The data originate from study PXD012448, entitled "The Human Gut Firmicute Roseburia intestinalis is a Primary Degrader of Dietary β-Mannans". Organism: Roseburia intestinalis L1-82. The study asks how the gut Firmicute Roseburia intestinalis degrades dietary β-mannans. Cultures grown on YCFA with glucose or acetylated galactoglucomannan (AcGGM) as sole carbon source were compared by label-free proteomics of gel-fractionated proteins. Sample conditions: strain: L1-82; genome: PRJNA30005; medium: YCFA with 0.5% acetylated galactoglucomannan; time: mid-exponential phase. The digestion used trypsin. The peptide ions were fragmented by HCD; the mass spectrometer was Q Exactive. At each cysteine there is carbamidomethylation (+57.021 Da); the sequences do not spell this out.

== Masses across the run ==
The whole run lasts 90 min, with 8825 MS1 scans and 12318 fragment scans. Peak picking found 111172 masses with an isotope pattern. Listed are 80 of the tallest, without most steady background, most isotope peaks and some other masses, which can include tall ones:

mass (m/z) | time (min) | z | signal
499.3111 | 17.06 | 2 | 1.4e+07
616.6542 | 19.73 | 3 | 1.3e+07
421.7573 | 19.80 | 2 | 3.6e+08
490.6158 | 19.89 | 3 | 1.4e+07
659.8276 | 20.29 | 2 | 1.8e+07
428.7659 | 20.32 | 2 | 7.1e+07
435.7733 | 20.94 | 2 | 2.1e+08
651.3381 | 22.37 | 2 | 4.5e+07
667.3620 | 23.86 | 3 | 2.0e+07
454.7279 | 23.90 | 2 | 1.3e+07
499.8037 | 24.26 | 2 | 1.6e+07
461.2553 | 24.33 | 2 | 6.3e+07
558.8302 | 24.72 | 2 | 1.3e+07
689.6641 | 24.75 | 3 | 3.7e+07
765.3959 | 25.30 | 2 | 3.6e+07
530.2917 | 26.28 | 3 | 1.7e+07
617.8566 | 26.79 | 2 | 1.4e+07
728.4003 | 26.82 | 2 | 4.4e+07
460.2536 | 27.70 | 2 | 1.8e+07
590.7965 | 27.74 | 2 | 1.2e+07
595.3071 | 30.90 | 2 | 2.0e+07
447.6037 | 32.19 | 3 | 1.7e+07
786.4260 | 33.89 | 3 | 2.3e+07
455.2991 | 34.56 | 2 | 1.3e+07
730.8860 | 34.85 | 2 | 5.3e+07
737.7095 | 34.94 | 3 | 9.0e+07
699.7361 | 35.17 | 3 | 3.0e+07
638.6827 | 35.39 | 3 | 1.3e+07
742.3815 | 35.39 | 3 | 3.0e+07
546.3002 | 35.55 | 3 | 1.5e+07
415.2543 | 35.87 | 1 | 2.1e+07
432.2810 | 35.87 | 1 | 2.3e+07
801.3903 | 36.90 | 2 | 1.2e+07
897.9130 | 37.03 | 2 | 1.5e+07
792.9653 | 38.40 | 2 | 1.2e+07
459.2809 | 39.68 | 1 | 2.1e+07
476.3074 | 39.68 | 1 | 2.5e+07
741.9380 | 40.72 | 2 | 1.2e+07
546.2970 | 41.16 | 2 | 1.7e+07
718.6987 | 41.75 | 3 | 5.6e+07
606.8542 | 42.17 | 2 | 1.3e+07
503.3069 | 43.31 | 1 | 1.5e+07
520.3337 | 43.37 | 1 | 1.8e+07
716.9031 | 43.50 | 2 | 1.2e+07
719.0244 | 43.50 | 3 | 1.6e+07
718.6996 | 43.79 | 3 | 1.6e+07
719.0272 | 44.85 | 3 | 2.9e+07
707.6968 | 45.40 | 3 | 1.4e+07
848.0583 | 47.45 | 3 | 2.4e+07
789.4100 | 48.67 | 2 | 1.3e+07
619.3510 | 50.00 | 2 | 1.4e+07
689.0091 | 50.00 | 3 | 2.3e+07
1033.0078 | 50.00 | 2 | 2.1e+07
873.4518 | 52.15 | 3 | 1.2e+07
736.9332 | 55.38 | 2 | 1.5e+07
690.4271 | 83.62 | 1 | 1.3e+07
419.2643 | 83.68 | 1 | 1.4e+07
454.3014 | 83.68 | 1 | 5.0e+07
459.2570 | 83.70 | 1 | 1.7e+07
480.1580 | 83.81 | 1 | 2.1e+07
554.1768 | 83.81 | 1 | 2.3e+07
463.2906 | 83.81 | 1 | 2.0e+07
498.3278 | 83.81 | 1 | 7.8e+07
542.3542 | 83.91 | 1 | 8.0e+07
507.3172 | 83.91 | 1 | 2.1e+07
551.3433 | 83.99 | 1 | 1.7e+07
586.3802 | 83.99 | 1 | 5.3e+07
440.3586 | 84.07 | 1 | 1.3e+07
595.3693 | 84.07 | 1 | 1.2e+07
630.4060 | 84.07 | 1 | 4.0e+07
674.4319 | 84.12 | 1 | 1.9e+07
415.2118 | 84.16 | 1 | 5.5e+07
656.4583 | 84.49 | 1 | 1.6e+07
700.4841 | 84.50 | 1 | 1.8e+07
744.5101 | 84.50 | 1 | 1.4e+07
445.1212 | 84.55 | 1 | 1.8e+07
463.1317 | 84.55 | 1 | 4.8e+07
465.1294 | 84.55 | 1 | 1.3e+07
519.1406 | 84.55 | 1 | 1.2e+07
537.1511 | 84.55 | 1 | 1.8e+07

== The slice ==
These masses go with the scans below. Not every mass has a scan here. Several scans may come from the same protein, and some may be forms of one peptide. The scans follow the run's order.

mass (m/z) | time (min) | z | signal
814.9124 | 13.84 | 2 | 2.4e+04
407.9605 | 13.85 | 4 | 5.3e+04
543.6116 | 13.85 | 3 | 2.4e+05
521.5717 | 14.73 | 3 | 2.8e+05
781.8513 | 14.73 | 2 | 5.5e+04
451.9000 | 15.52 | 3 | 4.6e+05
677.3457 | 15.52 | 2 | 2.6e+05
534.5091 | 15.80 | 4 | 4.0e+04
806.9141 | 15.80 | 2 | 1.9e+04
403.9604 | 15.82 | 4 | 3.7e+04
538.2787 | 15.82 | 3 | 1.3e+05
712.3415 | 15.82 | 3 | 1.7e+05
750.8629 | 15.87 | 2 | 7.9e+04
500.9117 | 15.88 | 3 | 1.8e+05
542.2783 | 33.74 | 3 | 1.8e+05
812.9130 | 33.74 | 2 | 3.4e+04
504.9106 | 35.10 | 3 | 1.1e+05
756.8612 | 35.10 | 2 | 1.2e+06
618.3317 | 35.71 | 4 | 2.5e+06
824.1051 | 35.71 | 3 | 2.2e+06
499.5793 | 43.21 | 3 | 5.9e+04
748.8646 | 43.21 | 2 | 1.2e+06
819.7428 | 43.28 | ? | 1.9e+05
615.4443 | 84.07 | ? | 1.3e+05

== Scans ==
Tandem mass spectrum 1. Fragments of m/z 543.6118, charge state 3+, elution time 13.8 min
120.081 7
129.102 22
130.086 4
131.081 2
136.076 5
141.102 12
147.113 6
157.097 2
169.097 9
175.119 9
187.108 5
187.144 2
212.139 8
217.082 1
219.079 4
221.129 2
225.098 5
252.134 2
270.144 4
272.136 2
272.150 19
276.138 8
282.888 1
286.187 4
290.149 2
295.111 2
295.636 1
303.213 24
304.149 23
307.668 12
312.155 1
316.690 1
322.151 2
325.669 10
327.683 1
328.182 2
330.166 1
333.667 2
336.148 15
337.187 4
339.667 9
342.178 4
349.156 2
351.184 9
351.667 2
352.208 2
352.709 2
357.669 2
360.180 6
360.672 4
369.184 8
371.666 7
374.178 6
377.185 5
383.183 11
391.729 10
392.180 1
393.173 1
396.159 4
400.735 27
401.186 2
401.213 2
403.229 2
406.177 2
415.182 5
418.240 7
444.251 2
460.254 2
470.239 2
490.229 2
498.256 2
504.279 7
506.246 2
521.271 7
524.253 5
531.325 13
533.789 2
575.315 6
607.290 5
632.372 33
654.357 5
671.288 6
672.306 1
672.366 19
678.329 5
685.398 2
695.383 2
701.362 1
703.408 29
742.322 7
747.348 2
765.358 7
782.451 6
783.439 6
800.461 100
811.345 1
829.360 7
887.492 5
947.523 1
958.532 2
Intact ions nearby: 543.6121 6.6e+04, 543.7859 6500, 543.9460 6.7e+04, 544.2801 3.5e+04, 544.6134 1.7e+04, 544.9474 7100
Ions assigned: 147.113 [y1 +K], 303.213 [y2 +R], 418.240 [y3 +D], 531.325 [y4 +I], 632.372 [y5 +T], 316.690 [y5++], 703.408 [y6 +A], 352.208 [y6++], 800.461 [y7 +P], 400.735 [y7++], 887.492 [y8 +S], 444.251 [y8++], 958.532 [y9 +A], 276.138 [b2 +M[+15.9949]K], 377.185 [b3 +T], 524.253 [b4 +F], 671.288 [b5 +M[+15.9949]], 336.148 [b5++], 742.322 [b6 +A], 371.666 [b6++], 829.360 [b7 +S], 415.182 [b7++], 129.102 [y1-H2O], 130.086 [y1-NH3], 286.187 [y2-NH3], 401.213 [y3-NH3], 685.398 [y6-H2O], 782.451 [y7-H2O], 783.439 [y7-NH3], 391.729 [y7-H2O++], 212.139 [b2-CH4SO], 460.254 [b4-CH4SO], 506.246 [b4-H2O], 607.290 [b5-CH4SO], 678.329 [b6-CH4SO], 765.358 [b7-CH4SO], 811.345 [b7-H2O], 406.177 [b7-H2O++], 141.102 [int PA-CO], 169.097 [int PA], 219.079 [int M[+15.9949]A], 252.134 [int PAT-H2O], 270.144 [int PAT], 272.136 [int DR], 295.111 [int FM[+15.9949]], 312.155 [int TID-H2O], 330.166 [int TID], 396.159 [int TFM[+15.9949]], 498.256 [int PATID], 654.357 [int PATIDR], 120.081 [Imm-F]
Matches: {"M[+15.9949]KTFM[+15.9949]ASPATIDRK": "99%"}
Protein: Large ribosomal subunit protein uL13 (rplM, C7G8L1)

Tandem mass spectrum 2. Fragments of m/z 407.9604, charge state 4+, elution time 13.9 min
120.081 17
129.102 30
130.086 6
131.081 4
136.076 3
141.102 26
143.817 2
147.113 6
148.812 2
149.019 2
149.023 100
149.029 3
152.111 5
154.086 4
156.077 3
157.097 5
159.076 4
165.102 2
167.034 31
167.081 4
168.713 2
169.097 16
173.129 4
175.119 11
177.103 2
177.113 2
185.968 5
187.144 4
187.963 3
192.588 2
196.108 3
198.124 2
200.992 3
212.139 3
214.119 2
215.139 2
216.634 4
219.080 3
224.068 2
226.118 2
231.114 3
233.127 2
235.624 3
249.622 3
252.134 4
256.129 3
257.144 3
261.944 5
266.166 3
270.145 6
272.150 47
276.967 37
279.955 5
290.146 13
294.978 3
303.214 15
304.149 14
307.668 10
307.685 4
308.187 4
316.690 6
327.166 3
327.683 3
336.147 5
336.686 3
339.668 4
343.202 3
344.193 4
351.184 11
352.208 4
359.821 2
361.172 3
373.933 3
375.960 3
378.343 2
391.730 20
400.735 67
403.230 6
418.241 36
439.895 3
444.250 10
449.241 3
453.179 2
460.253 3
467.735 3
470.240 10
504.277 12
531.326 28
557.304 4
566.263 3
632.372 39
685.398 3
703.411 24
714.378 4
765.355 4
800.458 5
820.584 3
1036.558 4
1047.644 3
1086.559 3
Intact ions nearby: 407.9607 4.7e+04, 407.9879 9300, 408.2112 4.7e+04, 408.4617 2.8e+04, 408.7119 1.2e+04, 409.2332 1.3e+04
The same neutral mass as scan 1, at another charge and at about the same time. Shared peaks include that scan's y4, y5, y5++, y6, y6++, y7, y7++ and y8++.
Ions assigned: 147.113 [y1 +K], 303.214 [y2 +R], 152.111 [y2++], 418.241 [y3 +D], 531.326 [y4 +I], 266.166 [y4++], 632.372 [y5 +T], 316.690 [y5++], 703.411 [y6 +A], 352.208 [y6++], 800.458 [y7 +P], 400.735 [y7++], 444.250 [y8++ +S], 336.147 [b5++], 129.102 [y1-H2O], 130.086 [y1-NH3], 307.685 [y5-H2O++], 685.398 [y6-H2O], 343.202 [y6-H2O++], 391.730 [y7-H2O++], 212.139 [b2-CH4SO], 460.253 [b4-CH4SO], 765.355 [b7-CH4SO], 252.134 [int PAT-H2O], 256.129 [int ASP], 270.145 [int PAT], 327.166 [int ASPA], 453.179 [int FM[+15.9949]AS], 120.081 [Imm-F]
Matches: {"M[+15.9949]KTFM[+15.9949]ASPATIDRK": "99%"}
Protein: Large ribosomal subunit protein uL13 (rplM, C7G8L1)

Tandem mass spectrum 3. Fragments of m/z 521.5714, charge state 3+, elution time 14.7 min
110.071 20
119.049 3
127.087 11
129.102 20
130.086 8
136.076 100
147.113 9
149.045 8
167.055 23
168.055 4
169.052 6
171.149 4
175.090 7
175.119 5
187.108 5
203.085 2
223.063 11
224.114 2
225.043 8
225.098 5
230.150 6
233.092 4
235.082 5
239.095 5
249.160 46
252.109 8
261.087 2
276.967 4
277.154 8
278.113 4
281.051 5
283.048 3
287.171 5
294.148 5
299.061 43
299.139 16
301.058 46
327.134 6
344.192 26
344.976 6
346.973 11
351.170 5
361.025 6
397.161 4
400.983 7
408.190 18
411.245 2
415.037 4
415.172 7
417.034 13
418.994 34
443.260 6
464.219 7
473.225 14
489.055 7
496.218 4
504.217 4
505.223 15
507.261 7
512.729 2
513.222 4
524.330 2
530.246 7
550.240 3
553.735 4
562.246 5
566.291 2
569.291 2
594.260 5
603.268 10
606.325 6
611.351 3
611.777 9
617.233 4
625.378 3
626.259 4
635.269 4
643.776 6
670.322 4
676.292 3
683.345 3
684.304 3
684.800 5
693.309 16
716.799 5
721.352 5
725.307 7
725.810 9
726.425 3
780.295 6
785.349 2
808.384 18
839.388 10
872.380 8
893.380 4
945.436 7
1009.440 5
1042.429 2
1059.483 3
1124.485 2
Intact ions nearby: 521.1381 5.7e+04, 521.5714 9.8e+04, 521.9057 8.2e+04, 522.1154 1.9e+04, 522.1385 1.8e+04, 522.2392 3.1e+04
Ions assigned: 147.113 [y1 +K], 294.148 [y2 +M[+15.9949]], 351.170 [y3 +G], 408.190 [y4 +G], 507.261 [y5 +V], 670.322 [y6 +Y], 785.349 [y7 +D], 872.380 [y8 +S], 1009.440 [y9 +H], 505.223 [y9++], 562.246 [y10++ +N], 643.776 [y11++ +Y], 725.307 [y12++ +Y], 277.154 [b2 +IY], 893.380 [b7], 129.102 [y1-H2O], 130.086 [y1-NH3], 230.150 [y2-CH4SO], 287.171 [y3-CH4SO], 344.192 [y4-CH4SO], 443.260 [y5-CH4SO], 606.325 [y6-CH4SO], 721.352 [y7-CH4SO], 808.384 [y8-CH4SO], 945.436 [y9-CH4SO], 473.225 [y9-CH4SO++], 496.218 [y9-H2O++], 1059.483 [y10-CH4SO], 530.246 [y10-CH4SO++], 553.735 [y10-NH3++], 611.777 [y11-CH4SO++], 693.309 [y12-CH4SO++], 716.799 [y12-NH3++], 249.160 [a2], 415.172 [int YNH], 110.071 [Imm-H], 136.076 [Imm-Y], 725.810 [y12++ isotope]
Matches: {"IYYNHSDYVGGM[+15.9949]K": "99%"}
Protein: Large ribosomal subunit protein uL13 (rplM, C7G8L1)

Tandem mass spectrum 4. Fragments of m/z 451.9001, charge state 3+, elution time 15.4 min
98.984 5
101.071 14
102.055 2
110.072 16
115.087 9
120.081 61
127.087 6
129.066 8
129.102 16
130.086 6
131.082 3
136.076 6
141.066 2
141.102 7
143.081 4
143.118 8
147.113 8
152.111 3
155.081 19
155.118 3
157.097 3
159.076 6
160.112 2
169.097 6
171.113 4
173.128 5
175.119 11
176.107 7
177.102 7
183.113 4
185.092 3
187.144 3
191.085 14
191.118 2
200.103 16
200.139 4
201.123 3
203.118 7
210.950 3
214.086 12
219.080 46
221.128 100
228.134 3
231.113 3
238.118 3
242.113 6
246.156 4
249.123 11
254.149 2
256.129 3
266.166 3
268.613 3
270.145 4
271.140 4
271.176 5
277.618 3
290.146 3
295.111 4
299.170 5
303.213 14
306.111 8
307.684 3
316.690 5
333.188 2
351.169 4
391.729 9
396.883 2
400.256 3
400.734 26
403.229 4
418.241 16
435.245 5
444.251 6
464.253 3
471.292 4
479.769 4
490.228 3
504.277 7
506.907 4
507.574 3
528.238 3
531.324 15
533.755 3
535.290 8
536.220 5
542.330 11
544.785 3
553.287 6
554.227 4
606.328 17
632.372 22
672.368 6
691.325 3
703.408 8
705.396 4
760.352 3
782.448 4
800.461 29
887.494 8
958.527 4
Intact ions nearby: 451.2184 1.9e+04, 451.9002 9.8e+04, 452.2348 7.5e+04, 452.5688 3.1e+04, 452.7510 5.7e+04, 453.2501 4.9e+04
Compared with scan 2, this peptide measures about 275.13 Da lighter. The peaks in common include scan 2's y4, y4++, y5, y5++, y6, y7, y7++ and y8++.
Ions assigned: 147.113 [y1 +K], 303.213 [y2 +R], 152.111 [y2++], 418.241 [y3 +D], 531.324 [y4 +I], 266.166 [y4++], 632.372 [y5 +T], 316.690 [y5++], 703.408 [y6 +A], 800.461 [y7 +P], 400.734 [y7++], 887.494 [y8 +S], 444.251 [y8++], 958.527 [y9 +A], 479.769 [y9++], 553.287 [y10++ +M[+15.9949]], 249.123 [b2 +TF], 554.227 [b5 +M[+15.9949]AS], 129.102 [y1-H2O], 130.086 [y1-NH3], 307.684 [y5-H2O++], 782.448 [y7-H2O], 391.729 [y7-H2O++], 435.245 [y8-H2O++], 231.113 [b2-H2O], 490.228 [b5-CH4SO], 536.220 [b5-H2O], 221.128 [a2], 131.082 [int AS-CO], 141.066 [int AS-H2O], 141.102 [int PA-CO], 157.097 [int SP-CO], 159.076 [int AS], 169.097 [int PA], 185.092 [int SP], 191.085 [int M[+15.9949]A-CO], 219.080 [int M[+15.9949]A], 238.118 [int ASP-H2O], 256.129 [int ASP], 270.145 [int PAT], 295.111 [int FM[+15.9949]], 306.111 [int M[+15.9949]AS], 120.081 [Imm-F]
Matches: {"TFM[+15.9949]ASPATIDRK": "99%"}
Protein: Large ribosomal subunit protein uL13 (rplM, C7G8L1)
Further peaks fit a co-eluting peptide: AGAVAALGM[+15.9949]K (2+), giving 129.066 [b2], 200.103 [b3], 299.170 [b4], 351.169 [y3], 464.253 [y4], 535.290 [y5], 606.328 [y6], 705.396 [y7]

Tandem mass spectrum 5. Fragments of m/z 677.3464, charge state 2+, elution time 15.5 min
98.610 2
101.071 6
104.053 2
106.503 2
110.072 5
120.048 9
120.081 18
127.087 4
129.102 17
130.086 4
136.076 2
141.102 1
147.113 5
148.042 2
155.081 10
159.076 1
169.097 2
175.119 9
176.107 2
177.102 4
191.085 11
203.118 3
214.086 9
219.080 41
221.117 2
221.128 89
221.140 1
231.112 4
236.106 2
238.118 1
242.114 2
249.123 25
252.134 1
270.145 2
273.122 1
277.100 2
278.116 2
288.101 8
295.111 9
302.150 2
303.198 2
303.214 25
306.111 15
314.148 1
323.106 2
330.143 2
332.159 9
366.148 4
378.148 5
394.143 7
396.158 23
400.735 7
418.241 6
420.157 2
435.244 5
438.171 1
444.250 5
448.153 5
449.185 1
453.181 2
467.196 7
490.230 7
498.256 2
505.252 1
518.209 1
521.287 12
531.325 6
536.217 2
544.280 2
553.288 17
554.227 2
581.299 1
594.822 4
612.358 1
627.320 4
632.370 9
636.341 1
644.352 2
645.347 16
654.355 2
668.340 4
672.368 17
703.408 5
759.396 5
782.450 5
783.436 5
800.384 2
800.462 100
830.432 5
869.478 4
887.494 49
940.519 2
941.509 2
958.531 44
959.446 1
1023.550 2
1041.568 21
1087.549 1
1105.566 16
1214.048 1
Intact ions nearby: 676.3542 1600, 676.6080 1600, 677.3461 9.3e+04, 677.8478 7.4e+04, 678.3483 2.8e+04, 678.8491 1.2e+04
Same neutral mass as scan 4, at another charge and at about the same time. The peaks in common include scan 4's y5, y6, y7, y7++, y8, y8++, y9 and y10++.
Ions assigned: 147.113 [y1 +K], 303.214 [y2 +R], 418.241 [y3 +D], 531.325 [y4 +I], 632.370 [y5 +T], 703.408 [y6 +A], 800.462 [y7 +P], 400.735 [y7++], 887.494 [y8 +S], 444.250 [y8++], 958.531 [y9 +A], 1105.566 [y10 +M[+15.9949]], 553.288 [y10++], 249.123 [b2 +TF], 396.158 [b3 +M[+15.9949]], 467.196 [b4 +A], 554.227 [b5 +S], 129.102 [y1-H2O], 130.086 [y1-NH3], 782.450 [y7-H2O], 783.436 [y7-NH3], 869.478 [y8-H2O], 435.244 [y8-H2O++], 940.519 [y9-H2O], 941.509 [y9-NH3], 1041.568 [y10-CH4SO], 1087.549 [y10-H2O], 521.287 [y10-CH4SO++], 544.280 [y10-H2O++], 231.112 [b2-H2O], 332.159 [b3-CH4SO], 378.148 [b3-H2O], 449.185 [b4-H2O], 490.230 [b5-CH4SO], 536.217 [b5-H2O], 221.128 [a2], 645.347 [precursor-CH4SO++], 668.340 [precursor-H2O++], 141.102 [int PA-CO], 159.076 [int AS], 169.097 [int PA], 191.085 [int M[+15.9949]A-CO], 219.080 [int M[+15.9949]A], 252.134 [int PAT-H2O], 270.145 [int PAT], 288.101 [int M[+15.9949]AS-H2O], 295.111 [int FM[+15.9949]], 306.111 [int M[+15.9949]AS], 366.148 [int FM[+15.9949]A], 453.181 [int FM[+15.9949]AS], 498.256 [int PATID], 654.355 [int PATIDR], 104.053 [Imm-M], 120.081 [Imm-F]
Matches: {"TFM[+15.9949]ASPATIDRK": "99%"}
Protein: Large ribosomal subunit protein uL13 (rplM, C7G8L1)

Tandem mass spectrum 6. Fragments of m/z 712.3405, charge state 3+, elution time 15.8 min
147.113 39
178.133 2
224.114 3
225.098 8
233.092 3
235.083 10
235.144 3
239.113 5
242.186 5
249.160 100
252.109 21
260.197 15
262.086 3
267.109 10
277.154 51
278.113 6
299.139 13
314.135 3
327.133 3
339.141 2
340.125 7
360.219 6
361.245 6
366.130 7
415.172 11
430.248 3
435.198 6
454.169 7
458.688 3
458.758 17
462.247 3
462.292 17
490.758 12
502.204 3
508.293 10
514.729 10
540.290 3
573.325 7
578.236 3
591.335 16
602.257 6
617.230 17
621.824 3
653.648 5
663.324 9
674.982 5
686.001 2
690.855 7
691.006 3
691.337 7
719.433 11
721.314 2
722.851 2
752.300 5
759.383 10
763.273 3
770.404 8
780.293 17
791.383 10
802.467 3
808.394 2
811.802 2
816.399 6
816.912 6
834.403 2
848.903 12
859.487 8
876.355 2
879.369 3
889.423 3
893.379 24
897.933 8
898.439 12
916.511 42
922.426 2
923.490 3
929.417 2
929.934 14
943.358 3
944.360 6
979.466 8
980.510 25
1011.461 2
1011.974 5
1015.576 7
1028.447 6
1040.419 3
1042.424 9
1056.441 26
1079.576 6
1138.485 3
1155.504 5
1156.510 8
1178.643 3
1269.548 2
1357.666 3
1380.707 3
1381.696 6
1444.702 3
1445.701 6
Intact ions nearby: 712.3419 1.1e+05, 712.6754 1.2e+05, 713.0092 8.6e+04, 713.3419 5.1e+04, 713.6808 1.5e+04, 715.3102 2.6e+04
Compared with scan 3, this peptide measures about 572.31 Da heavier. Shared peaks include scan 3's b2, b7 and y1. Shifted by that mass: scan 3's y3 to 923.490 (y8 here), y4 to 980.510 (y9 here), y5 to 1079.576 (y10 here), y7 to 1357.666 (y12 here), y8 to 1444.702 (y13 here).
Ions assigned: 147.113 [y1 +K], 260.197 [y2 +L], 361.245 [y3 +T], 462.292 [y4 +T], 591.335 [y5 +E], 719.433 [y6 +K], 360.219 [y6++], 923.490 [y8 +GM[+15.9949]], 462.247 [y8++], 980.510 [y9 +G], 490.758 [y9++], 1079.576 [y10 +V], 540.290 [y10++], 621.824 [y11++ +Y], 1357.666 [y12 +D], 1444.702 [y13 +S], 722.851 [y13++], 791.383 [y14++ +H], 929.934 [y16++ +YN], 1011.461 [y17++ +Y], 277.154 [b2 +IY], 893.379 [b7], 1056.441 [b8 +Y], 1155.504 [b9 +V], 1269.548 [b11 +GG], 242.186 [y2-H2O], 573.325 [y5-H2O], 802.467 [y7-CH4SO], 859.487 [y8-CH4SO], 430.248 [y8-CH4SO++], 916.511 [y9-CH4SO], 458.758 [y9-CH4SO++], 1015.576 [y10-CH4SO], 508.293 [y10-CH4SO++], 1178.643 [y11-CH4SO], 1380.707 [y13-CH4SO], 690.855 [y13-CH4SO++], 759.383 [y14-CH4SO++], 897.933 [y16-CH4SO++], 979.466 [y17-CH4SO++], 876.355 [b7-NH3], 1138.485 [b9-NH3], 879.369 [b15-NH3++], 929.417 [b16-H2O++], 249.160 [a2], 1028.447 [a8], 691.006 [precursor-CH4SO+++], 224.114 [int NH-CO], 225.098 [int HS], 252.109 [int NH], 262.086 [int GGM[+15.9949]], 278.113 [int YN], 299.139 [int YY-CO], 327.133 [int YY], 339.141 [int NHS], 340.125 [int HSD], 366.130 [int SDY], 415.172 [int YNH], 454.169 [int NHSD], 502.204 [int YNHS], 578.236 [int YYNH], 691.337 [precursor-CH4SO+++ isotope], 898.439 [y16-CH4SO++ isotope], 1445.701 [y13 isotope]
Matches: {"IYYNHSDYVGGM[+15.9949]KETTLK": "99%"}
Protein: Large ribosomal subunit protein uL13 (rplM, C7G8L1)

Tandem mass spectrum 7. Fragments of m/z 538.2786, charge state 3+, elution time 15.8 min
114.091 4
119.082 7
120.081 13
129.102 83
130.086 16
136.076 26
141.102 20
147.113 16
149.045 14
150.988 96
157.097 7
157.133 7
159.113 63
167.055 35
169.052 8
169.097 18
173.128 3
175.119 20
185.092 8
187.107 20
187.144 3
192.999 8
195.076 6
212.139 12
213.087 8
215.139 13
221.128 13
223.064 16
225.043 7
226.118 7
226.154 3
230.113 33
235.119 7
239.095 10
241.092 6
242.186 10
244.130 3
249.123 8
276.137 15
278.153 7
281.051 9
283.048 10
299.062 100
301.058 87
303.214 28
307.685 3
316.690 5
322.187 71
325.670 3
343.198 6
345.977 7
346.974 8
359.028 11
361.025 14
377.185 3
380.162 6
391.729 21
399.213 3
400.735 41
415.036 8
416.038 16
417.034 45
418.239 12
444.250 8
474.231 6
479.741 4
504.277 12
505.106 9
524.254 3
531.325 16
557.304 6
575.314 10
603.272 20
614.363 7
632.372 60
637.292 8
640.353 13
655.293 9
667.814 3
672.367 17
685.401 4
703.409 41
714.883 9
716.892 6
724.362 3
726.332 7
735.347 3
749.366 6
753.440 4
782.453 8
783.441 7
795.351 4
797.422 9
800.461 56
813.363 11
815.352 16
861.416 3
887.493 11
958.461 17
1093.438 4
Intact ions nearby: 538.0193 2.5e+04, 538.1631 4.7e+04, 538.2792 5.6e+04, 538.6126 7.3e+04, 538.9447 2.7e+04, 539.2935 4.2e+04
Relative to scan 2, this peptide measures about 16.00 Da lighter. Recurring here: that scan's y3, y4, y5, y5++, y6, y7, y7++ and y8++.
Ions assigned: 147.113 [y1 +K], 303.214 [y2 +R], 418.239 [y3 +D], 531.325 [y4 +I], 632.372 [y5 +T], 316.690 [y5++], 703.409 [y6 +A], 800.461 [y7 +P], 400.735 [y7++], 887.493 [y8 +S], 444.250 [y8++], 276.137 [b2 +M[+15.9949]K], 377.185 [b3 +T], 524.254 [b4 +F], 655.293 [b5 +M], 726.332 [b6 +A], 813.363 [b7 +S], 129.102 [y1-H2O], 130.086 [y1-NH3], 614.363 [y5-H2O], 307.685 [y5-H2O++], 685.401 [y6-H2O], 782.453 [y7-H2O], 783.441 [y7-NH3], 391.729 [y7-H2O++], 212.139 [b2-CH4SO], 749.366 [b7-CH4SO], 795.351 [b7-H2O], 380.162 [int TFM], 120.081 [Imm-F]
Matches: {"M[+15.9949]KTFMASPATIDRK": "99%"}
Protein: Large ribosomal subunit protein uL13 (rplM, C7G8L1)

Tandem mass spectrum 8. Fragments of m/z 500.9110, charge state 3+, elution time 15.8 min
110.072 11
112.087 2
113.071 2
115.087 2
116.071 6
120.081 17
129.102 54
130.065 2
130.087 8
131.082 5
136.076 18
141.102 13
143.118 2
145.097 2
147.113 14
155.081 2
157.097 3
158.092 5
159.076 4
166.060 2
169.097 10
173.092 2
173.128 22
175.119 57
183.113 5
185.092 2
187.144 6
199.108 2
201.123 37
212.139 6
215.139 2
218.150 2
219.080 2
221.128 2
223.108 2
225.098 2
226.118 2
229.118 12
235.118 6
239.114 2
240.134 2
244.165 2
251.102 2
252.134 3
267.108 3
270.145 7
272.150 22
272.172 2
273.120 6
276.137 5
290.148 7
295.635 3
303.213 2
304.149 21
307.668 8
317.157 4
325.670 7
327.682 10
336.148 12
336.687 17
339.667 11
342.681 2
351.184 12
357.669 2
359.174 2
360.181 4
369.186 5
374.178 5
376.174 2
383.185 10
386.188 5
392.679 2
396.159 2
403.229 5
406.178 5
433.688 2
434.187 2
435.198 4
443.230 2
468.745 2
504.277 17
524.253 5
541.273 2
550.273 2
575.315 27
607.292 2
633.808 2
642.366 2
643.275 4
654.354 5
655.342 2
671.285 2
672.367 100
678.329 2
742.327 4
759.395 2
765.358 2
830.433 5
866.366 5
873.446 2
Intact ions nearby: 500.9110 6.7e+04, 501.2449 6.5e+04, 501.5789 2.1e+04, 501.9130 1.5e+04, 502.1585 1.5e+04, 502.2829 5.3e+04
Relative to scan 2, this peptide measures about 128.10 Da lighter. Shared peaks include that scan's b5++. Moved by the same mass: that scan's y2 to 175.119 (y1 here), y3 to 290.148 (y2 here), y4 to 403.229 (y3 here), y5 to 504.277 (y4 here), y6 to 575.315 (y5 here).
Ions assigned: 175.119 [y1 +R], 290.148 [y2 +D], 403.229 [y3 +I], 504.277 [y4 +T], 575.315 [y5 +A], 672.367 [y6 +P], 336.687 [y6++], 759.395 [y7 +S], 830.433 [y8 +A], 276.137 [b2 +M[+15.9949]K], 524.253 [b4 +TF], 671.285 [b5 +M[+15.9949]], 336.148 [b5++], 742.327 [b6 +A], 158.092 [y1-NH3], 273.120 [y2-NH3], 654.354 [y6-H2O], 655.342 [y6-NH3], 327.682 [y6-H2O++], 212.139 [b2-CH4SO], 359.174 [b3-H2O], 607.292 [b5-CH4SO], 678.329 [b6-CH4SO], 765.358 [b7-CH4SO], 406.178 [b7-H2O++], 131.082 [int AS-CO], 141.102 [int PA-CO], 145.097 [int AT-CO], 155.081 [int AT-H2O], 157.097 [int SP-CO], 159.076 [int AS], 169.097 [int PA], 173.092 [int AT], 185.092 [int SP], 187.144 [int TI-CO], 201.123 [int ID-CO], 215.139 [int TI], 219.080 [int M[+15.9949]A], 229.118 [int ID], 252.134 [int PAT-H2O], 270.145 [int PAT], 396.159 [int TFM[+15.9949]], 112.087 [Imm-R-NH3], 120.081 [Imm-F]
Matches: {"M[+15.9949]KTFM[+15.9949]ASPATIDR": "99%"}
Protein: Large ribosomal subunit protein uL13 (rplM, C7G8L1)

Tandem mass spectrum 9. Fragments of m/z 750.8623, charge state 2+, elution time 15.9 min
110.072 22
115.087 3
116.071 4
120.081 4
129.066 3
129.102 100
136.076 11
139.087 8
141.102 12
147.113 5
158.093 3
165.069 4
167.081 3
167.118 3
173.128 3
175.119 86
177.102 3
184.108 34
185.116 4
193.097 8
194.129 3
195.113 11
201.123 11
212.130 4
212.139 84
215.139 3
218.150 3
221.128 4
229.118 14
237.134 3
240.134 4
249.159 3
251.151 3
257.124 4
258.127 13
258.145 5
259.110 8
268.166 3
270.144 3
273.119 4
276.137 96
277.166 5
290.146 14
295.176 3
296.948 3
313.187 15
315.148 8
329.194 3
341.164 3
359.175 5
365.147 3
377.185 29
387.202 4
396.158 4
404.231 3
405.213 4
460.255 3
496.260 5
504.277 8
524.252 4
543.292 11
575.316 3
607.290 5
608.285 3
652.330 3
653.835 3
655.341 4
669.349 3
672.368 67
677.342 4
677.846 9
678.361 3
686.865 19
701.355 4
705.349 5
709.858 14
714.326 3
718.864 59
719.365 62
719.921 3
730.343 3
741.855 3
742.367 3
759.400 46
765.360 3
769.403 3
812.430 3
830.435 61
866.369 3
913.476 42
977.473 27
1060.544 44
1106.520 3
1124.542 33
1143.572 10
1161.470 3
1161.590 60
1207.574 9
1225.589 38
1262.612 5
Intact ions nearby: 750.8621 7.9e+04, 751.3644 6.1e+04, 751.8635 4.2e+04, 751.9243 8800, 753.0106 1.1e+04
The same neutral mass as scan 8, in a different charge state and at about the same time. Recurring here: that scan's b4, y1, y2, y4, y5, y6, y7 and y8.
Ions assigned: 175.119 [y1 +R], 290.146 [y2 +D], 504.277 [y4 +TI], 575.316 [y5 +A], 672.368 [y6 +P], 759.400 [y7 +S], 830.435 [y8 +A], 977.473 [y9 +M[+15.9949]], 1124.542 [y10 +F], 1225.589 [y11 +T], 677.342 [y12++ +K], 276.137 [b2 +M[+15.9949]K], 377.185 [b3 +T], 524.252 [b4 +F], 158.093 [y1-NH3], 273.119 [y2-NH3], 655.341 [y6-NH3], 742.367 [y7-NH3], 812.430 [y8-H2O], 913.476 [y9-CH4SO], 1060.544 [y10-CH4SO], 1106.520 [y10-H2O], 1161.590 [y11-CH4SO], 1207.574 [y11-H2O], 212.139 [b2-CH4SO], 258.127 [b2-H2O], 259.110 [b2-NH3], 313.187 [b3-CH4SO], 359.175 [b3-H2O], 460.255 [b4-CH4SO], 607.290 [b5-CH4SO], 765.360 [b7-CH4SO], 1262.612 [b12-CH4SO], 496.260 [a4], 718.864 [precursor-CH4SO++], 741.855 [precursor-H2O++], 201.123 [int ID-CO], 215.139 [int TI], 229.118 [int ID], 270.144 [int PAT], 396.158 [int TFM[+15.9949]], 120.081 [Imm-F], 719.365 [precursor-CH4SO++ isotope]
Matches: {"M[+15.9949]KTFM[+15.9949]ASPATIDR": "99%"}
Protein: Large ribosomal subunit protein uL13 (rplM, C7G8L1)

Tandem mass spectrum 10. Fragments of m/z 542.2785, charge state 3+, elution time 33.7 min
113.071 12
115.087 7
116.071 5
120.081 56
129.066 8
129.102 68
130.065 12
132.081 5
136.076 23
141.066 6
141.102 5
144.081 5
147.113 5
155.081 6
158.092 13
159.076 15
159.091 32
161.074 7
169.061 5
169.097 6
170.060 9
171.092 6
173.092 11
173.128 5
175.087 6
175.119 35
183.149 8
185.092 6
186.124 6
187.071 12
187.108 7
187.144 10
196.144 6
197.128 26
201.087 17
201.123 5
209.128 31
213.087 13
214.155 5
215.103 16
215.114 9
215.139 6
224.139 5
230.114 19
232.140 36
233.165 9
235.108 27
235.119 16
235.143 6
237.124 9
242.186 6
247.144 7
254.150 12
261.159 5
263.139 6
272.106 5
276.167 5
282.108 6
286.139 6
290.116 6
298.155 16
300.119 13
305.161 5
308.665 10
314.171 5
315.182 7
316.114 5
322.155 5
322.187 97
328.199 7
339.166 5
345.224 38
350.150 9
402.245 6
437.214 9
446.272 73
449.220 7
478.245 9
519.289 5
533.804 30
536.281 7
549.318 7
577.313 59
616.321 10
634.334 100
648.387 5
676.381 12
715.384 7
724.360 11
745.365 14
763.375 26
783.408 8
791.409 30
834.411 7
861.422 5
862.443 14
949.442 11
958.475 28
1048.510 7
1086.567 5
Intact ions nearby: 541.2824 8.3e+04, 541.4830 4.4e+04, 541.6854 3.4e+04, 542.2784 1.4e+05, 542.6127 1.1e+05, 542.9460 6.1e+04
Ions assigned: 175.119 [y1 +R], 232.140 [y2 +G], 345.224 [y3 +L], 446.272 [y4 +T], 634.334 [y6 +GM], 763.375 [y7 +E], 834.411 [y8 +A], 949.442 [y9 +D], 315.182 [b2 +KW], 158.092 [b2++], 478.245 [b3 +Y], 577.313 [b4 +V], 676.381 [b5 +V], 791.409 [b6 +D], 862.443 [b7 +A], 1048.510 [b9 +EG], 215.114 [y2-NH3], 328.199 [y3-NH3], 616.321 [y6-H2O], 308.665 [y6-H2O++], 745.365 [y7-H2O], 298.155 [b2-NH3], 549.318 [a4], 648.387 [a5], 159.076 [int DA-CO], 173.092 [int AE-CO], 187.071 [int DA], 187.108 [int VD-CO], 187.144 [int TL-CO], 197.128 [int TL-H2O], 201.087 [int AE], 215.103 [int VD], 215.139 [int TL], 235.143 [int YV-CO], 263.139 [int YV], 272.106 [int GMT-H2O], 286.139 [int VDA], 290.116 [int GMT], 314.171 [int VVD], 316.114 [int DAE], 322.155 [int WY-CO], 350.150 [int WY], 449.220 [int WYV], 136.076 [Imm-Y], 159.091 [Imm-W]
Matches: {"KWYVVDAEGMTLGR": "99%"}
Protein: Large ribosomal subunit protein uL13 (rplM, C7G8L1)

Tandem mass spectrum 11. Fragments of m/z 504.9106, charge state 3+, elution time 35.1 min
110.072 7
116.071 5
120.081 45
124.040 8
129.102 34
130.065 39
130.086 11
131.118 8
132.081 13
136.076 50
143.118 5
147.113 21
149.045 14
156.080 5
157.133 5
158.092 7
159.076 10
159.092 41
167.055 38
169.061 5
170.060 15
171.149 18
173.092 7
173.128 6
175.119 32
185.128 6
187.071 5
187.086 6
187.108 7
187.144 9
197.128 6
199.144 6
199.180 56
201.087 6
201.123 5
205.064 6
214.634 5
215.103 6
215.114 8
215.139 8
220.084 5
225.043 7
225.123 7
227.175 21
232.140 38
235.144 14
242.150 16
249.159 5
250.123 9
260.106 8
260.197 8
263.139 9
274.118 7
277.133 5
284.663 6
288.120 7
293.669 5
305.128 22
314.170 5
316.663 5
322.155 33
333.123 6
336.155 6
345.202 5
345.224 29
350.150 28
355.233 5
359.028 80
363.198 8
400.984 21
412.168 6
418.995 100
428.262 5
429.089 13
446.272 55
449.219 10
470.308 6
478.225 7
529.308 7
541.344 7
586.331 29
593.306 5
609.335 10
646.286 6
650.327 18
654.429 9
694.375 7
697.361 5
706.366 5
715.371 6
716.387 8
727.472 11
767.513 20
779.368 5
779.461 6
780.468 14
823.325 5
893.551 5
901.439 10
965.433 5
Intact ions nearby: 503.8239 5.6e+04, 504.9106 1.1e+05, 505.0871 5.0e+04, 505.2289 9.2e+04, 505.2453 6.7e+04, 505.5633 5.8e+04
Against scan 10, the neutral mass is about 112.10 Da lighter. Shared peaks include that scan's y1, y2, y3 and y4.
Ions assigned: 175.119 [y1 +R], 232.140 [y2 +G], 345.224 [y3 +L], 446.272 [y4 +T], 593.306 [y5 +M[+15.9949]], 650.327 [y6 +G], 779.368 [y7 +E], 965.433 [y9 +DA], 350.150 [b2 +WY], 449.219 [b3 +V], 158.092 [y1-NH3], 215.114 [y2-NH3], 428.262 [y4-H2O], 214.634 [y4-H2O++], 529.308 [y5-CH4SO], 586.331 [y6-CH4SO], 316.663 [y6-H2O++], 715.371 [y7-CH4SO], 901.439 [y9-CH4SO], 322.155 [a2], 314.170 [int VVD], 136.076 [Imm-Y], 159.092 [Imm-W]
Matches: {"WYVVDAEGM[+15.9949]TLGR": "99%"}
Protein: Large ribosomal subunit protein uL13 (rplM, C7G8L1)

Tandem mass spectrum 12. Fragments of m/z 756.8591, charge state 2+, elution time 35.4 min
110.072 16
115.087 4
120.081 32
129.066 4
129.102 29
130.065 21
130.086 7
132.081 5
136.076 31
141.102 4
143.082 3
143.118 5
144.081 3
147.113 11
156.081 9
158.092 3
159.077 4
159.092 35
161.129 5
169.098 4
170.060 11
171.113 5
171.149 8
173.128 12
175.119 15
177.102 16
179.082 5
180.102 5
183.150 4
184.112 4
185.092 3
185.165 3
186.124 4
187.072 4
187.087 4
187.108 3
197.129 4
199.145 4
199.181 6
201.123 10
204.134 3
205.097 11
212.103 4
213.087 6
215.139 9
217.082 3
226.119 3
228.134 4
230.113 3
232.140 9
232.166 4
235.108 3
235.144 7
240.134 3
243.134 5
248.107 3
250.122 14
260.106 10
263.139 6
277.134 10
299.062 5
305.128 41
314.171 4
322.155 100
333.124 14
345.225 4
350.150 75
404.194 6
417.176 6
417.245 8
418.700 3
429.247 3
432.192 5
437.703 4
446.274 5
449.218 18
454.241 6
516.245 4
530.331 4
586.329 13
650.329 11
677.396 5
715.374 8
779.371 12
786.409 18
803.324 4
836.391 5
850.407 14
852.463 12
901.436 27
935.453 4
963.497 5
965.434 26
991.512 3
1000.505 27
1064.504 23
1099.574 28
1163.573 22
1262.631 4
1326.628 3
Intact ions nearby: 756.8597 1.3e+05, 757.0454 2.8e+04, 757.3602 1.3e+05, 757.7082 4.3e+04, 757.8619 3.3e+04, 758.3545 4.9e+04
Same neutral mass as scan 11, in a different charge state and at about the same time. The peaks in common include that scan's b3, y1, y2, y3, y4, y6, y7 and y9.
Ions assigned: 175.119 [y1 +R], 232.140 [y2 +G], 345.225 [y3 +L], 446.274 [y4 +T], 650.329 [y6 +GM[+15.9949]], 779.371 [y7 +E], 850.407 [y8 +A], 965.434 [y9 +D], 1064.504 [y10 +V], 1163.573 [y11 +V], 1326.628 [y12 +Y], 350.150 [b2 +WY], 449.218 [b3 +V], 158.092 [y1-NH3], 429.247 [y4-NH3], 586.329 [y6-CH4SO], 715.374 [y7-CH4SO], 786.409 [y8-CH4SO], 901.436 [y9-CH4SO], 1000.505 [y10-CH4SO], 1099.574 [y11-CH4SO], 1262.631 [y12-CH4SO], 322.155 [a2], 314.171 [int VVD], 136.076 [Imm-Y], 159.092 [Imm-W]
Matches: {"WYVVDAEGM[+15.9949]TLGR": "99%"}
Protein: Large ribosomal subunit protein uL13 (rplM, C7G8L1)

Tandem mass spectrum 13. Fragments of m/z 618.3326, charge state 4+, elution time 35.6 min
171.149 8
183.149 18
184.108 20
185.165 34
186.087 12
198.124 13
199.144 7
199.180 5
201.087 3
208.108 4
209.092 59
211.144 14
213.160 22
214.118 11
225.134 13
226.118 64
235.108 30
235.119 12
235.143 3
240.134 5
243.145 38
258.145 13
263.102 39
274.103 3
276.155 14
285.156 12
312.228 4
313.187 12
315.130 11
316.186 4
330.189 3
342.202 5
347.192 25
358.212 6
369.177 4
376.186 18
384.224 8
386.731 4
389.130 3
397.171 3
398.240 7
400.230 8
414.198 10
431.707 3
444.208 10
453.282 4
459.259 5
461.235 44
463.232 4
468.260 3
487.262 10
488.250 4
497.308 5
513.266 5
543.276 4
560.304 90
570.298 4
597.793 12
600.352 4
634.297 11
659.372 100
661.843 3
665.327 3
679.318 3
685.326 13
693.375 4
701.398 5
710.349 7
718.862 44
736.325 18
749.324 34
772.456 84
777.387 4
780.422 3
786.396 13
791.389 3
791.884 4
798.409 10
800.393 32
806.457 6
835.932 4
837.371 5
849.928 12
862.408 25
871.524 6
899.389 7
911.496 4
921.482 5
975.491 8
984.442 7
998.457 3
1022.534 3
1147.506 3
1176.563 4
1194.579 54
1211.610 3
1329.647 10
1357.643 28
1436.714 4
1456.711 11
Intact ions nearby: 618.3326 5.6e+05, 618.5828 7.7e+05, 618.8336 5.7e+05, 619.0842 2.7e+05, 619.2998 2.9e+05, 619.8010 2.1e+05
Ions assigned: 276.155 [y2 +EK], 347.192 [y3 +A], 461.235 [y4 +N], 560.304 [y5 +V], 659.372 [y6 +V], 330.189 [y6++], 772.456 [y7 +I], 386.731 [y7++], 871.524 [y8 +V], 243.145 [b2 +NK], 453.282 [b4 +PI], 600.352 [b5 +F], 701.398 [b6 +T], 468.260 [b8++ +PH], 1436.714 [b13], 718.862 [b13++], 800.393 [b14++ +Y], 849.928 [b15++ +V], 258.145 [y2-H2O], 444.208 [y4-NH3], 543.276 [y5-NH3], 225.134 [b2-H2O], 226.118 [b2-NH3], 710.349 [b13-NH3++], 791.389 [b14-H2O++], 791.884 [b14-NH3++], 171.149 [int VV-CO], 183.149 [int PI-CO], 185.165 [int VI-CO], 186.087 [int NA], 199.144 [int VV], 201.087 [int AE], 211.144 [int PI], 213.160 [int VI], 214.118 [int VN], 235.119 [int PH], 274.103 [int DTG], 285.156 [int VNA], 312.228 [int VIV], 313.187 [int VVN], 315.130 [int NAE], 358.212 [int PIF], 384.224 [int VVNA], 389.130 [int DTGD], 414.198 [int VNAE], 459.259 [int PIFT], 463.232 [int PHID], 693.375 [int PIFTPH]
Matches: {"NKPIFTPHIDTGDYVIVVNAEK": "99%"}
Protein: Large ribosomal subunit protein uL13 (rplM, C7G8L1)

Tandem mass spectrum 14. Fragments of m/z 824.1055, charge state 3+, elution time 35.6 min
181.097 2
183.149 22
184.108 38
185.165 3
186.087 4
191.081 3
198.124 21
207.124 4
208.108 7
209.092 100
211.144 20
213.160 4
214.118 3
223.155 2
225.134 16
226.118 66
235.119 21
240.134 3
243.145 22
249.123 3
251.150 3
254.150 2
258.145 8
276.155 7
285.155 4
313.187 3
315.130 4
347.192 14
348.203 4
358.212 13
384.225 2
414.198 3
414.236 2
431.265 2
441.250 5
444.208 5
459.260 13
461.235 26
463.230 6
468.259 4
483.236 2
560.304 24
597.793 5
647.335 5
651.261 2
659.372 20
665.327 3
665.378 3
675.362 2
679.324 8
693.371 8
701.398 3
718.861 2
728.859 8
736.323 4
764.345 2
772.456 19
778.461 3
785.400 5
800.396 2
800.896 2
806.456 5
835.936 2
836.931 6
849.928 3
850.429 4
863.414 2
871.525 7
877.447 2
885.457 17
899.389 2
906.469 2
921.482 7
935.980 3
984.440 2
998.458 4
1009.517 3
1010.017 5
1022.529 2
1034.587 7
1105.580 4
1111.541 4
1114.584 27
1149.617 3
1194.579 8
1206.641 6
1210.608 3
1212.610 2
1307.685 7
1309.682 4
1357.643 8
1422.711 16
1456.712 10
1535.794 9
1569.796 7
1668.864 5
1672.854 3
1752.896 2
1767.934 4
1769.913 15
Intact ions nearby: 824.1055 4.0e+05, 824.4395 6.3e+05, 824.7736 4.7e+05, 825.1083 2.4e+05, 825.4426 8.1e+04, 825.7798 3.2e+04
The same neutral mass as scan 13, at another charge and at about the same time. The peaks in common include that scan's b15++, y2, y3, y4, y5, y6, y7 and y8.
Ions assigned: 276.155 [y2 +EK], 347.192 [y3 +A], 461.235 [y4 +N], 560.304 [y5 +V], 659.372 [y6 +V], 772.456 [y7 +I], 871.525 [y8 +V], 1034.587 [y9 +Y], 1149.617 [y10 +D], 1206.641 [y11 +G], 1307.685 [y12 +T], 1422.711 [y13 +D], 1535.794 [y14 +I], 1672.854 [y15 +H], 836.931 [y15++], 1769.913 [y16 +P], 885.457 [y16++], 935.980 [y17++ +T], 1009.517 [y18++ +F], 1114.584 [y20++ +PI], 243.145 [b2 +NK], 701.398 [b6], 468.259 [b8++ +PH], 718.861 [b13++], 800.396 [b14++ +Y], 849.928 [b15++ +V], 906.469 [b16++ +I], 258.145 [y2-H2O], 444.208 [y4-NH3], 1105.580 [y20-H2O++], 225.134 [b2-H2O], 226.118 [b2-NH3], 183.149 [int PI-CO], 185.165 [int VI-CO], 186.087 [int NA], 207.124 [int PH-CO], 211.144 [int PI], 213.160 [int VI], 214.118 [int VN], 223.155 [int HI-CO], 235.119 [int PH], 249.123 [int FT], 251.150 [int HI], 285.155 [int VNA], 313.187 [int VVN], 315.130 [int NAE], 348.203 [int PHI], 358.212 [int PIF], 384.225 [int VVNA], 414.198 [int VNAE], 459.260 [int PIFT], 463.230 [int PHID], 483.236 [int FTPH], 693.371 [int PIFTPH], 800.896 [b14++ isotope], 850.429 [b15++ isotope], 1010.017 [y18++ isotope]
Matches: {"NKPIFTPHIDTGDYVIVVNAEK": "99%"}
Protein: Large ribosomal subunit protein uL13 (rplM, C7G8L1)

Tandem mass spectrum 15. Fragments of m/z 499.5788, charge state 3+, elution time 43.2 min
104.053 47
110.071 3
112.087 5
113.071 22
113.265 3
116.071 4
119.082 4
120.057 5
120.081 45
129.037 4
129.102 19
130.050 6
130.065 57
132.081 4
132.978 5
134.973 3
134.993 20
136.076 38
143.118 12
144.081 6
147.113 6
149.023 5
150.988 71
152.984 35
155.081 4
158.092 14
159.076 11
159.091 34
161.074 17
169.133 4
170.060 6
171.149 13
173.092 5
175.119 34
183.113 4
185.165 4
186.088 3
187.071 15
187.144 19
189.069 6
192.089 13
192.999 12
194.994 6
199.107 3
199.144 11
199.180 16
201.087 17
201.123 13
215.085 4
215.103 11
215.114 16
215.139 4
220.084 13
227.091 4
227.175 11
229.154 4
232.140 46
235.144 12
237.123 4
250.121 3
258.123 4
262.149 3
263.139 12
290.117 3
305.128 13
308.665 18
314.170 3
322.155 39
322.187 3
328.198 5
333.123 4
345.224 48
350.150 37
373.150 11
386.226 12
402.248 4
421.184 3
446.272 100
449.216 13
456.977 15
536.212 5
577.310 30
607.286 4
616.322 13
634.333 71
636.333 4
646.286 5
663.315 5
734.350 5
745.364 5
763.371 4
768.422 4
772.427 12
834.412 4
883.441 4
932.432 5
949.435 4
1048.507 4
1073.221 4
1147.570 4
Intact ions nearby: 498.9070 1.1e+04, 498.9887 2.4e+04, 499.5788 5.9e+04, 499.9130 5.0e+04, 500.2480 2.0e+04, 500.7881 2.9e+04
Against scan 12, the neutral mass is about 15.99 Da lighter. The peaks in common include that scan's b2, b3, y1, y2, y3 and y4. Shifted by that mass: scan 12's y6 to 634.333, y7 to 763.371, y8 to 834.412, y9 to 949.435, y10 to 1048.507.
Ions assigned: 175.119 [y1 +R], 232.140 [y2 +G], 345.224 [y3 +L], 446.272 [y4 +T], 577.310 [y5 +M], 634.333 [y6 +G], 763.371 [y7 +E], 834.412 [y8 +A], 949.435 [y9 +D], 1048.507 [y10 +V], 1147.570 [y11 +V], 350.150 [b2 +WY], 449.216 [b3 +V], 663.315 [b5 +VD], 734.350 [b6 +A], 158.092 [y1-NH3], 215.114 [y2-NH3], 328.198 [y3-NH3], 616.322 [y6-H2O], 308.665 [y6-H2O++], 745.364 [y7-H2O], 322.155 [a2], 159.076 [int DA-CO], 161.074 [int GM-CO], 171.149 [int VV-CO], 173.092 [int AE-CO], 187.071 [int DA], 187.144 [int TL-CO], 189.069 [int GM], 199.144 [int VV], 201.087 [int AE], 215.103 [int VD], 215.139 [int TL], 235.144 [int YV-CO], 263.139 [int YV], 290.117 [int GMT], 314.170 [int VVD], 104.053 [Imm-M], 112.087 [Imm-R-NH3], 136.076 [Imm-Y], 159.091 [Imm-W]
Matches: {"WYVVDAEGMTLGR": "99%"}
Protein: Large ribosomal subunit protein uL13 (rplM, C7G8L1)

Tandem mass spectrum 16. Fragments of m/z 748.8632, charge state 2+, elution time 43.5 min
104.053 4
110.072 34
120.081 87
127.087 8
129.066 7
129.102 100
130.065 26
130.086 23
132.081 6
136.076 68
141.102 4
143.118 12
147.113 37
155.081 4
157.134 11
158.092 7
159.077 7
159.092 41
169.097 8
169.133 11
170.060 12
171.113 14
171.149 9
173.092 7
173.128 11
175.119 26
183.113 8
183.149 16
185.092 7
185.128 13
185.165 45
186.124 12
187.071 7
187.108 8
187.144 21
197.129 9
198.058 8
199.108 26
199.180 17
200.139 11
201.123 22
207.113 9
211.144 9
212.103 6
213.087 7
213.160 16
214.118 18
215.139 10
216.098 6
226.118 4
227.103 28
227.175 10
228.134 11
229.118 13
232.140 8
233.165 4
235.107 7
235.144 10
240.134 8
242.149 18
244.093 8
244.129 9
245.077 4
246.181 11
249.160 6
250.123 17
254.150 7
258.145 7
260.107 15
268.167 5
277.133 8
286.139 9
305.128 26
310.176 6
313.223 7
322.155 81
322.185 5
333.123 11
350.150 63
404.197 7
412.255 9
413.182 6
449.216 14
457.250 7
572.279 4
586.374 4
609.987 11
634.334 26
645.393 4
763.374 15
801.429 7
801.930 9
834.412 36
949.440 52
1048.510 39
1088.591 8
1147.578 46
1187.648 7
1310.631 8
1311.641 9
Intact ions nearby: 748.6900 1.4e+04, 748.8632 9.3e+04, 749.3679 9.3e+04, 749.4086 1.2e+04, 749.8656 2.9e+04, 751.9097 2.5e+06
The same neutral mass as scan 15, at another charge and at about the same time. The peaks in common include scan 15's y1, y2, y6, y7, y8, y9, y10 and y11.
Ions assigned: 175.119 [y1 +R], 232.140 [y2 +G], 634.334 [y6], 763.374 [y7 +E], 834.412 [y8 +A], 949.440 [y9 +D], 1048.510 [y10 +V], 1147.578 [y11 +V], 1310.631 [y12 +Y], 350.150 [b2 +WY], 449.216 [b3 +V], 158.092 [y1-NH3], 322.155 [a2], 286.139 [int VDA], 104.053 [Imm-M], 136.076 [Imm-Y], 159.092 [Imm-W], 1311.641 [y12 isotope]
Matches: {"WYVVDAEGMTLGR": "99%"}
Protein: Large ribosomal subunit protein uL13 (rplM, C7G8L1)

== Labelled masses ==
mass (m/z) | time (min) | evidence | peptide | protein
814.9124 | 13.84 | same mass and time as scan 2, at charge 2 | M[+15.9949]KTFM[+15.9949]ASPATIDRK | rplM
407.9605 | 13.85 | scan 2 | M[+15.9949]KTFM[+15.9949]ASPATIDRK | rplM
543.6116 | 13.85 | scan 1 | M[+15.9949]KTFM[+15.9949]ASPATIDRK | rplM
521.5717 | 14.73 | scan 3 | IYYNHSDYVGGM[+15.9949]K | rplM
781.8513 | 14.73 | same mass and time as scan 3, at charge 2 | IYYNHSDYVGGM[+15.9949]K | rplM
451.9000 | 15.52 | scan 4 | TFM[+15.9949]ASPATIDRK | rplM
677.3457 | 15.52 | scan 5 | TFM[+15.9949]ASPATIDRK | rplM
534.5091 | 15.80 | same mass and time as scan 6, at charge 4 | IYYNHSDYVGGM[+15.9949]KETTLK | rplM
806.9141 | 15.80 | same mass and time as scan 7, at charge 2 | M[+15.9949]KTFMASPATIDRK | rplM
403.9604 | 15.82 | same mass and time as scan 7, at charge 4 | M[+15.9949]KTFMASPATIDRK | rplM
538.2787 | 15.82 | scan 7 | M[+15.9949]KTFMASPATIDRK | rplM
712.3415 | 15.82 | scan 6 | IYYNHSDYVGGM[+15.9949]KETTLK | rplM
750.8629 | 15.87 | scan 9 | M[+15.9949]KTFM[+15.9949]ASPATIDR | rplM
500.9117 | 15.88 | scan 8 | M[+15.9949]KTFM[+15.9949]ASPATIDR | rplM
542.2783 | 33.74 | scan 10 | KWYVVDAEGMTLGR | rplM
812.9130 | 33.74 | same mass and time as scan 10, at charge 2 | KWYVVDAEGMTLGR | rplM
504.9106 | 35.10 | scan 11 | WYVVDAEGM[+15.9949]TLGR | rplM
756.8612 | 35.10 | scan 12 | WYVVDAEGM[+15.9949]TLGR | rplM
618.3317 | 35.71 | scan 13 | NKPIFTPHIDTGDYVIVVNAEK | rplM
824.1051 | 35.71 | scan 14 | NKPIFTPHIDTGDYVIVVNAEK | rplM
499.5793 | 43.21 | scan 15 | WYVVDAEGMTLGR | rplM
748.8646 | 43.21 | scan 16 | WYVVDAEGMTLGR | rplM
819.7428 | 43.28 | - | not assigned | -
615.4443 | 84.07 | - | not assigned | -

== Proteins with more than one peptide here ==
- Scans 1, 2, 3, 4, 5, 6, 7, 8, 9, 10, 11, 12, 13, 14, 15 and 16: 8 peptides of Large ribosomal subunit protein uL13 (rplM, C7G8L1). These scans cover residues 1-27, 40-61 and 73-90 of its 142 residues.